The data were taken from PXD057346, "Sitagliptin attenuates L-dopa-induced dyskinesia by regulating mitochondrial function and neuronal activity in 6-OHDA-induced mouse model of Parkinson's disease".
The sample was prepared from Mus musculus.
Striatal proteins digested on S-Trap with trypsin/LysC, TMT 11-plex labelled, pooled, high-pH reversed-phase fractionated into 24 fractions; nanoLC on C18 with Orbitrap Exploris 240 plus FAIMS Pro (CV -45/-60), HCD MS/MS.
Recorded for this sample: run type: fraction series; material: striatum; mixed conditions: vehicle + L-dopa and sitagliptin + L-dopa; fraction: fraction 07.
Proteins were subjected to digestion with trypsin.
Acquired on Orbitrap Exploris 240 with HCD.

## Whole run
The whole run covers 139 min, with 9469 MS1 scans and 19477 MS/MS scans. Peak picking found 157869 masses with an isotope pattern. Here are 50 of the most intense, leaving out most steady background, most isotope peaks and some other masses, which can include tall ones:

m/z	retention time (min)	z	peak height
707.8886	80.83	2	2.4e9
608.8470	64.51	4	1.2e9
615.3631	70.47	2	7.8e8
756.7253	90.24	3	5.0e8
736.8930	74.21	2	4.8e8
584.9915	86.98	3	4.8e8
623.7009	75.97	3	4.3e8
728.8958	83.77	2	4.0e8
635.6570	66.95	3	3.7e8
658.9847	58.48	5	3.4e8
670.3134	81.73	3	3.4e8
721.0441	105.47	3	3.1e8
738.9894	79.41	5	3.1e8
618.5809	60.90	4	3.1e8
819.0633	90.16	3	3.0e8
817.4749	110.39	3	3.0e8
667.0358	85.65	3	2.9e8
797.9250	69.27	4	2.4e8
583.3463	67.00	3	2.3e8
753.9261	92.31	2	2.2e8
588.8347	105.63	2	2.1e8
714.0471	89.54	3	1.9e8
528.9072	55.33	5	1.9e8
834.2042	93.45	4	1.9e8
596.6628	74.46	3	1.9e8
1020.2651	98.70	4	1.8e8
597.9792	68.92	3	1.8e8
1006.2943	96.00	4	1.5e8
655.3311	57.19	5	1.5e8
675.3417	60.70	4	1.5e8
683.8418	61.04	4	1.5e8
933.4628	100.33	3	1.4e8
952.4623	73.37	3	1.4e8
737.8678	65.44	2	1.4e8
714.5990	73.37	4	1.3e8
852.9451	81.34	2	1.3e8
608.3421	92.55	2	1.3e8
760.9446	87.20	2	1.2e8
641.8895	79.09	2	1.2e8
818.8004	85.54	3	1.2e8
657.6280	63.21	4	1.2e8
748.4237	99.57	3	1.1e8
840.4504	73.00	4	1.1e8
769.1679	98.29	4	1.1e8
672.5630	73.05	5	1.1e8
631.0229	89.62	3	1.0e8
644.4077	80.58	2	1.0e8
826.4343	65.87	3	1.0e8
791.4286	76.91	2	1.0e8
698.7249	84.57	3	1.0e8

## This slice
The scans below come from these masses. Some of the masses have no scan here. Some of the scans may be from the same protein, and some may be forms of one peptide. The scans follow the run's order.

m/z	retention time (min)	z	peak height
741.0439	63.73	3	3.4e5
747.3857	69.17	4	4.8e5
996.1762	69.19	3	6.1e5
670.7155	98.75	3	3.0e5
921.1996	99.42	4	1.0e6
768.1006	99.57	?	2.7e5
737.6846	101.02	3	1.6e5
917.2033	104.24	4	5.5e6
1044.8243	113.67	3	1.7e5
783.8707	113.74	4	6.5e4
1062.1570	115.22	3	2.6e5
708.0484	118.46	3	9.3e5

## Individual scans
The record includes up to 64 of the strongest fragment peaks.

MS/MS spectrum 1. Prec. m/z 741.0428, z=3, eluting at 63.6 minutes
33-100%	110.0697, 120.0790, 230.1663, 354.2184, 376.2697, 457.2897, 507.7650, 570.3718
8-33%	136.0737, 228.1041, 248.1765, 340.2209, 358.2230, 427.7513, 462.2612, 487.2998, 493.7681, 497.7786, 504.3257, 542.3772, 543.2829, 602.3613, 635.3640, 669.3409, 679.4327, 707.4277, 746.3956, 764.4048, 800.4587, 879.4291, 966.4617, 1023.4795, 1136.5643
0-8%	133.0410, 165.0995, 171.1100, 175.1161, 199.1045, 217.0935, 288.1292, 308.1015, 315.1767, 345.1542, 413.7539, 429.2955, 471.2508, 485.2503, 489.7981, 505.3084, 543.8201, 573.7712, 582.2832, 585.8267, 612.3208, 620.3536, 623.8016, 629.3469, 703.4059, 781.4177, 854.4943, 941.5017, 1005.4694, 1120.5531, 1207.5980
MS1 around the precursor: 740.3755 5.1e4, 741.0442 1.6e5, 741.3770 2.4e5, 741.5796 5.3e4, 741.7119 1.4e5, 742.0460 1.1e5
Interpretation: [TMT6plex]-QVLHFC[Carbamidomethyl]ALGSDEMQK[TMT6plex] (confidence 0.99)
Source protein: IQ motif and SEC7 domain-containing protein 3 (Iqsec3, Q3TES0)
Fragment annotation: imm H 110.07, imm F 120.08, imm C(cam) 133.04, int(LG) 171.11, tag ion 230.17, int(FC[Carbamidomethyl]) 308.10, int(C[Carbamidomethyl]AL) 345.15, b4 2+ 354.22, b1 358.22, y1 376.27, b5 2+ 427.75, a2 429.30, b2 457.29, y2-NH3 487.30, y2 504.33, b6 2+ 507.77, a3 542.38, b7 2+ 543.28, b3 570.37, y3 635.36, a4 679.43, b4 707.43, y4-H2O 746.40, y4 764.40, b5 854.49, y5 879.43, y6 966.46, y7-H2O 1005.47, y7 1023.48, y8 1136.56, y9 1207.60

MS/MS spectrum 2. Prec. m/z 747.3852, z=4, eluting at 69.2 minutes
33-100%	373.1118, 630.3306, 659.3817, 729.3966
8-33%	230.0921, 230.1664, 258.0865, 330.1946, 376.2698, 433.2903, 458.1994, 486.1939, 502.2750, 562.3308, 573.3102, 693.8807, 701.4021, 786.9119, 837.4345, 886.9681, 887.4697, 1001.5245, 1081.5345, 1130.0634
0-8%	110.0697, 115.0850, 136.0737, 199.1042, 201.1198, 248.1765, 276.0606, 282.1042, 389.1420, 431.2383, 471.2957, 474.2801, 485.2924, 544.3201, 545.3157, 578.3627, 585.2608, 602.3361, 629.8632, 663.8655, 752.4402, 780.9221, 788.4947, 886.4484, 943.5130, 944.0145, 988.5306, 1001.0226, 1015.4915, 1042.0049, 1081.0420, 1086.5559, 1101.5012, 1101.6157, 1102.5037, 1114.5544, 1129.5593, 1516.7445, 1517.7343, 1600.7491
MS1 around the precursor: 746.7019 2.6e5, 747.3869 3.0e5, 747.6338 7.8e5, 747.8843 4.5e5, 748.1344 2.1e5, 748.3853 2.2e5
Interpretation: [TMT6plex]-SNAAGVPC[Carbamidomethyl]DLVTGEERLTVEPEGK[TMT6plex] (confidence 0.99)
Source protein: ATP-dependent RNA helicase SUPV3L1, mitochondrial (Supv3l1, Q80YD1)
Fragment annotation: int(VT) 201.12, int(PC[Carbamidomethyl]-CO) 230.09, tag ion 230.17, int(PC[Carbamidomethyl]) 258.09, int(C[Carbamidomethyl]D) 276.06, y4 2+ 330.19, int(PC[Carbamidomethyl]D) 373.11, y1 376.27, int(C[Carbamidomethyl]DL) 389.14, b2 431.24, y2 433.29, a3 474.28, int(PC[Carbamidomethyl]DL) 486.19, b3 502.28, y3-H2O 544.32, a4 545.32, y3 562.33, b4 573.31, int(PC[Carbamidomethyl]DLV) 585.26, a5 602.34, b5 630.33, y4 659.38, y10 2+ 693.88, a6 701.40, b6 729.40, y12 2+ 786.91, y13 2+ 837.43, y14 2+ 886.97, y14 2+ iso1 887.47, y15 2+ 943.51, y15 2+ iso1 944.01, y7 988.53, y16 2+ 1001.02, y16 2+ iso1 1001.52, b18-NH3 2+ 1042.00, y17 2+ 1081.04, b9 1101.50, y8 1101.62, b9 iso1 1102.50, y18 2+ 1129.56, b14 1600.75

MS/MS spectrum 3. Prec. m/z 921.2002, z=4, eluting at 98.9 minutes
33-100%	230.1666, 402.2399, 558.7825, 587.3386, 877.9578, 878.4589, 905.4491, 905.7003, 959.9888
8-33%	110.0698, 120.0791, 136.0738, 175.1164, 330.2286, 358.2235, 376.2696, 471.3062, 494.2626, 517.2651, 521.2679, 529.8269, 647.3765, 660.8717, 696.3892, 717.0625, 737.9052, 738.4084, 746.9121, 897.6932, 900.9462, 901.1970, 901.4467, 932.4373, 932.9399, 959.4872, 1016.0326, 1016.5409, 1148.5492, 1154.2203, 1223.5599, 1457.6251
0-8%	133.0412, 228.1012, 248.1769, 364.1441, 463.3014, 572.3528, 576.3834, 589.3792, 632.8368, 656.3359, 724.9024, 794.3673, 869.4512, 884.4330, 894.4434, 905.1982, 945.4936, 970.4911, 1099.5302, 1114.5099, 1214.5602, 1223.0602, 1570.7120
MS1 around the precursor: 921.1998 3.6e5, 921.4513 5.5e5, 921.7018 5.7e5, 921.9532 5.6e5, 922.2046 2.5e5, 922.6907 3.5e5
Interpretation: [TMT6plex]-QITK[TMT6plex]EDFATFDYILC[Carbamidomethyl]M[Oxidation]DESNLRDLNR (confidence 0.99)
Source protein: Low molecular weight phosphotyrosine protein phosphatase (Acp1, Q9D358)
Fragment annotation: imm F 120.08, imm C(cam) 133.04, imm Y 136.07, y1 175.12, tag ion 230.17, a1 330.23, b1 358.22, int(TFD) 364.14, y3 402.24, b2 471.31, y8 2+ 494.26, y4 517.27, b5 2+ 529.83, y9 2+ 558.78, b3 572.35, b6 2+ 587.34, y5-NH3 656.34, b7 2+ 660.87, b8 2+ 696.39, b9-H2O 2+ 737.91, b9-H2O 2+ iso1 738.41, b9 2+ 746.91, b11-NH3 2+ 869.45, b11 2+ 877.96, b11 2+ iso1 878.46, precursor-CH4SO 4+ 905.20, b12 2+ 959.49, b12 2+ iso1 959.99, y8-NH3 970.49, b13 2+ 1016.03, b13 2+ iso1 1016.54, y9-NH3 1099.53, y10-NH3 1214.56

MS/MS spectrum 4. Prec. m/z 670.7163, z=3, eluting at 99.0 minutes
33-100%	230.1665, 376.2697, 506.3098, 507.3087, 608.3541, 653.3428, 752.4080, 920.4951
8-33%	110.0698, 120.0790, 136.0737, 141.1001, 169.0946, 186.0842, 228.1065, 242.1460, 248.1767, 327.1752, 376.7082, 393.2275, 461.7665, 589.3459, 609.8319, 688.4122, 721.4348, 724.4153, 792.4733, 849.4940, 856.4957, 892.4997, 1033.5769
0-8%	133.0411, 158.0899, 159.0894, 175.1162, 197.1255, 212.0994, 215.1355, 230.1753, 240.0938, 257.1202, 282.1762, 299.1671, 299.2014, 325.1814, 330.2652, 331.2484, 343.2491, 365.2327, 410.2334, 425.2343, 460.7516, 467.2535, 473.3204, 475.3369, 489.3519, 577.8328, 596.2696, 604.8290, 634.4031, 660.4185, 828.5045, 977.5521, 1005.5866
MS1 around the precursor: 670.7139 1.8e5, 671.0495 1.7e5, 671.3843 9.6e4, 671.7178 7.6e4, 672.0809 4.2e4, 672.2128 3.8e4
Interpretation: [TMT6plex]-YLM[Oxidation]VPALQGALTMK[TMT6plex] (confidence 0.99)
Source protein: Immunoglobulin-binding protein 1 (Igbp1, Q61249)
Fragment annotation: imm Y 136.07, int(PA-CO) 141.10, int(QG-CO) 158.09, int(PA) 169.09, int(QG) 186.08, int(VP) 197.13, int(LT) 215.14, tag ion 230.17, int(LQ) 242.15, int(QGA) 257.12, int(PAL) 282.18, int(LQG) 299.17, a1 365.23, y1 376.27, b1 393.23, int(PALQ) 410.23, int(PALQG) 467.25, b2 506.31, y2 507.31, b3-CH4SO 589.35, y3 608.35, b3 653.34, b4-CH4SO 688.41, y4 721.43, a4 724.42, b4 752.41, y5 792.47, y6 849.49, b6-CH4SO 856.50, a6 892.50, b6 920.50, y7 977.55, a7 1005.59, b7 1033.58

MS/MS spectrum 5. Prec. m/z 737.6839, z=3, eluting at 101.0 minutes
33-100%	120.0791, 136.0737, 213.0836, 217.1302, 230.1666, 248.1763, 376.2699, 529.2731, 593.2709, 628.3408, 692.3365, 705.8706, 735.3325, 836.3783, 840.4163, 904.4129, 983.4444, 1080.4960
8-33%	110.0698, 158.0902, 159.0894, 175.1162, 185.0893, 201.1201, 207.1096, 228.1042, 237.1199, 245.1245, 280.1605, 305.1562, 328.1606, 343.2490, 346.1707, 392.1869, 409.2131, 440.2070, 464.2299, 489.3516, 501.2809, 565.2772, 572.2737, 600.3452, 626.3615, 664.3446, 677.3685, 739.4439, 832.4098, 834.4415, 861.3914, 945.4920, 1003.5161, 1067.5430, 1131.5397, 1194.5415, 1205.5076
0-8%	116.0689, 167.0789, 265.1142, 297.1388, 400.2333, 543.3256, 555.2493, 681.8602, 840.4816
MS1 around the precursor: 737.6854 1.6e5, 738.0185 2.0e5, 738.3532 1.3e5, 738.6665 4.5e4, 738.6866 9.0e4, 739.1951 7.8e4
Interpretation: [TMT6plex]-SM[Oxidation]EVPDLNPFTYYSFR (confidence 0.99)
Source protein: Protein sidekick-2 (Sdk2, Q6V4S5)
Fragment annotation: imm F 120.08, imm Y 136.07, y1-NH3 158.09, y1 175.12, int(PD-CO) 185.09, int(PD) 213.08, int(PF-CO) 217.13, tag ion 230.17, int(TY-CO) 237.12, int(PF) 245.12, int(TY) 265.11, y2-NH3 305.16, int(PFT-H2O) 328.16, int(PFT) 346.17, y3-NH3 392.19, b2-CH4SO 400.23, y3 409.21, int(PDLN) 440.21, b2 464.23, b3-CH4SO 529.27, y4-NH3 555.25, a3 565.28, y4 572.27, b3 593.27, b4-CH4SO 628.34, a4 664.34, b4 692.34, y5 735.33, y6 836.38, b6-CH4SO 840.42, b6 904.41, y7 983.44, b8-CH4SO 1067.54, y8 1080.50, b8 1131.54, y9 1194.54

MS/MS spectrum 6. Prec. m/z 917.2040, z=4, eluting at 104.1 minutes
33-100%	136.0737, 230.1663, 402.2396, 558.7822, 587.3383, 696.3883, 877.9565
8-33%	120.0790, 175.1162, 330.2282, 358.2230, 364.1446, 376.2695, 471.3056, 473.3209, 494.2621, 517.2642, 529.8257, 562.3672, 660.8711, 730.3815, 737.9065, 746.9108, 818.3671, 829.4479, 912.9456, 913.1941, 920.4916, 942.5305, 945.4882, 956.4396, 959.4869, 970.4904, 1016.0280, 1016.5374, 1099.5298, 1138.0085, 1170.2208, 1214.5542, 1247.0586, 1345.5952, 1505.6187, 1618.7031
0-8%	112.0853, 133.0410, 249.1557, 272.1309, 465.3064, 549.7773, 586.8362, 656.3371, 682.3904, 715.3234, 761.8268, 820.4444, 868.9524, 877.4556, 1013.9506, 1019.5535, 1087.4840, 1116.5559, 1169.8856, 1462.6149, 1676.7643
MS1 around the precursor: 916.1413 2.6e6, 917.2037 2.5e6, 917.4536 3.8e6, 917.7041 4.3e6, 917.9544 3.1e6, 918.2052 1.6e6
Relative to scan 3, this peptide measures about 15.98 Da lighter. Recurring here: that scan's b11 2+, b12 2+, b13 2+, y1, y3, y4, y8 2+ and y9 2+.
Interpretation: [TMT6plex]-QITK[TMT6plex]EDFATFDYILC[Carbamidomethyl]MDESNLRDLNR (confidence 0.99)
Source protein: Low molecular weight phosphotyrosine protein phosphatase (Acp1, Q9D358)
Fragment annotation: imm R-NH3 112.09, imm F 120.08, imm C(cam) 133.04, imm Y 136.07, y1 175.12, tag ion 230.17, y2-NH3 272.13, a1 330.23, b1 358.22, int(TFD) 364.14, y3 402.24, b4 2+ 465.31, b2 471.31, y8 2+ 494.26, y4 517.26, b5 2+ 529.83, y9-H2O 2+ 549.78, y9 2+ 558.78, b6 2+ 587.34, y5-NH3 656.34, b7 2+ 660.87, b8 2+ 696.39, b9-H2O 2+ 737.91, b9 2+ 746.91, y12 2+ 761.83, y13 2+ 818.37, b10 2+ 820.44, b11-H2O 2+ 868.95, b11 2+ 877.96, precursor-NH3 4+ 912.95, precursor-NH3 4+ iso1 913.19, y15 2+ 956.44, b12 2+ 959.49, y8-NH3 970.49, y16 2+ 1013.95, b13 2+ 1016.03, b13 2+ iso1 1016.54, y17 2+ 1087.48, y9-NH3 1099.53, y9 1116.56, y18 2+ 1138.01, y10-NH3 1214.55, y20 2+ 1247.06, y11-NH3 1345.60, y12-NH3 1505.62, y13-NH3 1618.70

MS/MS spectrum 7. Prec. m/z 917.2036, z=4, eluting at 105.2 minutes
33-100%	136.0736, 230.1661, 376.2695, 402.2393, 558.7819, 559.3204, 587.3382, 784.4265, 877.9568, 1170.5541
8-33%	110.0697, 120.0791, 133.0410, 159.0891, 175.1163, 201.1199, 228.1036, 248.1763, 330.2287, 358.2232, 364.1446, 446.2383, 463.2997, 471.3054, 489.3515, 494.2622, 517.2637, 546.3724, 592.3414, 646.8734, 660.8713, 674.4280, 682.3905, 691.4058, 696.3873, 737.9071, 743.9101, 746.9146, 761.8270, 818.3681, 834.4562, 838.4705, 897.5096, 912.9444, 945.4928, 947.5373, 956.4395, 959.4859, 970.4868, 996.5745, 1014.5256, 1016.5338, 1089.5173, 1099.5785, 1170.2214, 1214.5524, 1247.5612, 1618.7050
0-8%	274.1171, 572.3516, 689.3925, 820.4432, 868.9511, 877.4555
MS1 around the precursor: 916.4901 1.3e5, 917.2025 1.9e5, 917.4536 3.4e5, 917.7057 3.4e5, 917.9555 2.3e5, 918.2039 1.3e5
The same precursor as scan 6. Recurring here: scan 6's y1, y3, y4, y8 2+, y9 2+, y12 2+, y13 2+ and y15 2+.
Interpretation: [TMT6plex]-QITK[TMT6plex]EDFATFDYILC[Carbamidomethyl]MDESNLRDLNR (confidence 0.99)
Source protein: Low molecular weight phosphotyrosine protein phosphatase (Acp1, Q9D358)
Fragment annotation: imm F 120.08, imm C(cam) 133.04, imm Y 136.07, y1 175.12, tag ion 230.17, int(LC[Carbamidomethyl]) 274.12, a1 330.23, b1 358.22, int(TFD) 364.14, y3 402.24, b2 471.31, y8 2+ 494.26, y4 517.26, y9 2+ 558.78, b3 572.35, b6 2+ 587.34, b7 2+ 660.87, b8 2+ 696.39, b9-H2O 2+ 737.91, b9 2+ 746.91, y12 2+ 761.83, y13 2+ 818.37, b10 2+ 820.44, b11-H2O 2+ 868.95, b11 2+ 877.96, precursor-NH3 4+ 912.94, y15 2+ 956.44, b12 2+ 959.49, y8-NH3 970.49, y10-NH3 1214.55, y13-NH3 1618.71

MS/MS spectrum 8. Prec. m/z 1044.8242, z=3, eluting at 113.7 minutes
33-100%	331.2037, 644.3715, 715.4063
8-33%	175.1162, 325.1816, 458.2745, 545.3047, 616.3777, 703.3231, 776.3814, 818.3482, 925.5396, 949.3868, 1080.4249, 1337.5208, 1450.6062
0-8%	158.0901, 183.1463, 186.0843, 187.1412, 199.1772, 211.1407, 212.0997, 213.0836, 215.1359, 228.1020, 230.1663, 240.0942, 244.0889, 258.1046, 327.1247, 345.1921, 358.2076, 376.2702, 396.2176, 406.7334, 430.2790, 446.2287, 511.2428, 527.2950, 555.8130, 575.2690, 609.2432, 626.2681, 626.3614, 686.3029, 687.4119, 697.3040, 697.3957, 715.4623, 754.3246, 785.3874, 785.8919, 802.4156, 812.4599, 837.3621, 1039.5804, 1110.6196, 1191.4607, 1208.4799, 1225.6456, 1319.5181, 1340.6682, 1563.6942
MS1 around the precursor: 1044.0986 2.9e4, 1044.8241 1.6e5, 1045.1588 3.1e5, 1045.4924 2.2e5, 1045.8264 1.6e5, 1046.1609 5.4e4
Interpretation: [TMT6plex]-DISVAPLNADDQTLLEQMMDQEDGVR (confidence 0.99)
Source protein: Solute carrier family 53 member 1 (Xpr1, Q9Z0U0)
Fragment annotation: y1-NH3 158.09, y1 175.12, int(PL-CO) 183.15, int(NA) 186.08, int(TL-CO) 187.14, int(PL) 211.14, int(TL) 215.14, tag ion 230.17, int(EQ-H2O) 240.09, int(DQ) 244.09, int(EQ) 258.10, int(PLN) 325.18, y3 331.20, b1 345.19, int(APLN) 396.22, a2 430.28, y4 446.23, b2 458.27, int(PLNAD) 511.24, b3-H2O 527.30, b3 545.30, y5 575.27, a4 616.38, int(PLNADD) 626.27, b4-H2O 626.36, b4 644.37, y6-NH3 686.30, a5 687.41, b5-H2O 697.40, y6 703.32, b5 715.41, b6 812.46, y7 818.35, b7 925.54, y8 949.39, b8 1039.58, y9 1080.42, b9 1110.62, y10-NH3 1191.46, y10 1208.48, b10 1225.65, y11-H2O 1319.52, y11 1337.52, b11 1340.67, y12 1450.61, y13 1563.69

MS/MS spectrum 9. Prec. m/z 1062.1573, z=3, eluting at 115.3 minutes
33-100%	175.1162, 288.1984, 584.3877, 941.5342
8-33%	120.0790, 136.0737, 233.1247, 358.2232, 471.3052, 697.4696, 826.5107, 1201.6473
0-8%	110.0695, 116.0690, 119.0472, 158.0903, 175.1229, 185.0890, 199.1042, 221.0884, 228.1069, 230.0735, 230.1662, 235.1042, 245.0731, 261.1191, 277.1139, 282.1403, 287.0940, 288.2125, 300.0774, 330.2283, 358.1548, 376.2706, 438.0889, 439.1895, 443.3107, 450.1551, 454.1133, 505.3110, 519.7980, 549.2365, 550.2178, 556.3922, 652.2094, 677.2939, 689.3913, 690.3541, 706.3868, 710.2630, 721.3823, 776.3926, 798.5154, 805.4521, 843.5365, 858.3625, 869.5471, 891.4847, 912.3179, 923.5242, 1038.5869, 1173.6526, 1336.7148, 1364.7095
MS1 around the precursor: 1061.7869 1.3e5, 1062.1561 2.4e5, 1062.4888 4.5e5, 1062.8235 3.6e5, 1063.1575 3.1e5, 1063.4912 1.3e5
Interpretation: [TMT6plex]-QLIIEDPYYGNDSDFEVVYQQC[Trioxidation]LR (confidence 0.90)
Source protein: Low molecular weight phosphotyrosine protein phosphatase (Acp1, Q9D358)
Fragment annotation: imm F 120.08, imm Y 136.07, y1-NH3 158.09, y1 175.12, int(YG) 221.09, int(ND) 230.07, tag ion 230.17, int(PY-CO) 233.12, int(ED) 245.07, int(PY) 261.12, int(FE) 277.11, int(GND) 287.09, y2 288.20, a1 330.23, int(IED) 358.15, b1 358.22, y3 439.19, a2 443.31, int(YGND) 450.16, b2 471.31, y4-H2O 549.24, y4-NH3 550.22, a3 556.39, b3 584.39, b4 697.47, int(PYYGND) 710.26, a5 798.52, b5 826.51, y6 858.36, b6-H2O 923.52, b6 941.53, b7 1038.59, a8 1173.65, b8 1201.65, a9 1336.71, b9 1364.71

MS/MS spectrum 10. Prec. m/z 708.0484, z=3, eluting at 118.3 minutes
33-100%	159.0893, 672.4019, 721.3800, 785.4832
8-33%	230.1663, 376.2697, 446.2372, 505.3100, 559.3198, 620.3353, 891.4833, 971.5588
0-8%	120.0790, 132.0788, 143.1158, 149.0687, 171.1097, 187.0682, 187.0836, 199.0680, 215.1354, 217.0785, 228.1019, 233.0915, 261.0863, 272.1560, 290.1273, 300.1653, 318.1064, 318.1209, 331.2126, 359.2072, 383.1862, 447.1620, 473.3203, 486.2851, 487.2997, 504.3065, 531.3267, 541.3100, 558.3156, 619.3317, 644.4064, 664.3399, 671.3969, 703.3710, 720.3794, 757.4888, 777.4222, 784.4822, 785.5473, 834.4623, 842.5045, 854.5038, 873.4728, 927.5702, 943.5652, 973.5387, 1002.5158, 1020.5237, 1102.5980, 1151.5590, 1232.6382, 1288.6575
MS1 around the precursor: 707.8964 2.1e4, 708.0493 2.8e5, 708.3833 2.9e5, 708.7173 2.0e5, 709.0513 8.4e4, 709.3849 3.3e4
Interpretation: [TMT6plex]-ESLLLWMEGLTDEK[TMT6plex] (confidence 0.99)
Source protein: Phosphodiesterase 10A (Pde10a, A0A3B2W3N3)
Fragment annotation: int(GL-CO) 143.12, imm W 159.09, int(GL) 171.11, int(EG) 187.07, int(TD-H2O) 199.07, int(LT) 215.14, int(TD) 217.08, tag ion 230.17, int(ME-CO) 233.09, int(ME) 261.09, int(GLT) 272.16, int(WM-CO) 290.13, int(LW) 300.17, int(MEG) 318.11, int(WM) 318.12, a1 331.21, b1 359.21, y1 376.27, b2 446.24, int(WME) 447.16, y2-H2O 487.30, y2 505.31, a3 531.33, b3-H2O 541.31, b3 559.32, y3 620.34, a4 644.41, b4 672.40, y4-H2O 703.37, y4 721.38, a5 757.49, b5 785.48, y5 834.46, y6-H2O 873.47, y6 891.48, a6 943.57, b6 971.56, y7-H2O 1002.52, y7 1020.52, b7 1102.60, y8 1151.56, b9 1288.66

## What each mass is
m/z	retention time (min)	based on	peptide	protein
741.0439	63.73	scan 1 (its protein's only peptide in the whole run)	[TMT6plex]-QVLHFC[Carbamidomethyl]ALGSDEMQK[TMT6plex]	Iqsec3 (rests on one peptide)
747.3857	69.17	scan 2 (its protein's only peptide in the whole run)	[TMT6plex]-SNAAGVPC[Carbamidomethyl]DLVTGEERLTVEPEGK[TMT6plex]	Supv3l1 (rests on one peptide)
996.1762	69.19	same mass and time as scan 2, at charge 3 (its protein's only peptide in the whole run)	[TMT6plex]-SNAAGVPC[Carbamidomethyl]DLVTGEERLTVEPEGK[TMT6plex]	Supv3l1 (rests on one peptide)
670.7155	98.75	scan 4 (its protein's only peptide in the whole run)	[TMT6plex]-YLM[Oxidation]VPALQGALTMK[TMT6plex]	Igbp1 (rests on one peptide)
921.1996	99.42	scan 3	[TMT6plex]-QITK[TMT6plex]EDFATFDYILC[Carbamidomethyl]M[Oxidation]DESNLRDLNR	Acp1
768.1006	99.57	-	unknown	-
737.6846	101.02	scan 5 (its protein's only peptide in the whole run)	[TMT6plex]-SM[Oxidation]EVPDLNPFTYYSFR	Sdk2 (rests on one peptide)
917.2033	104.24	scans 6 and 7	[TMT6plex]-QITK[TMT6plex]EDFATFDYILC[Carbamidomethyl]MDESNLRDLNR	Acp1
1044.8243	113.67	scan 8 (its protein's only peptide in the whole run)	[TMT6plex]-DISVAPLNADDQTLLEQMMDQEDGVR	Xpr1 (rests on one peptide)
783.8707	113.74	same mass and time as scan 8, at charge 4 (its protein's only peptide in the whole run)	[TMT6plex]-DISVAPLNADDQTLLEQMMDQEDGVR	Xpr1 (rests on one peptide)
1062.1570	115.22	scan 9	[TMT6plex]-QLIIEDPYYGNDSDFEVVYQQC[Trioxidation]LR	Acp1
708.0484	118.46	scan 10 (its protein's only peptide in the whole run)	[TMT6plex]-ESLLLWMEGLTDEK[TMT6plex]	Pde10a (rests on one peptide)

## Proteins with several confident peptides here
- Scans 3, 6, 7 and 9: 2 peptides of Low molecular weight phosphotyrosine protein phosphatase (Acp1, Q9D358). These scans cover residues 77-102 and 125-148 of its 158 residues.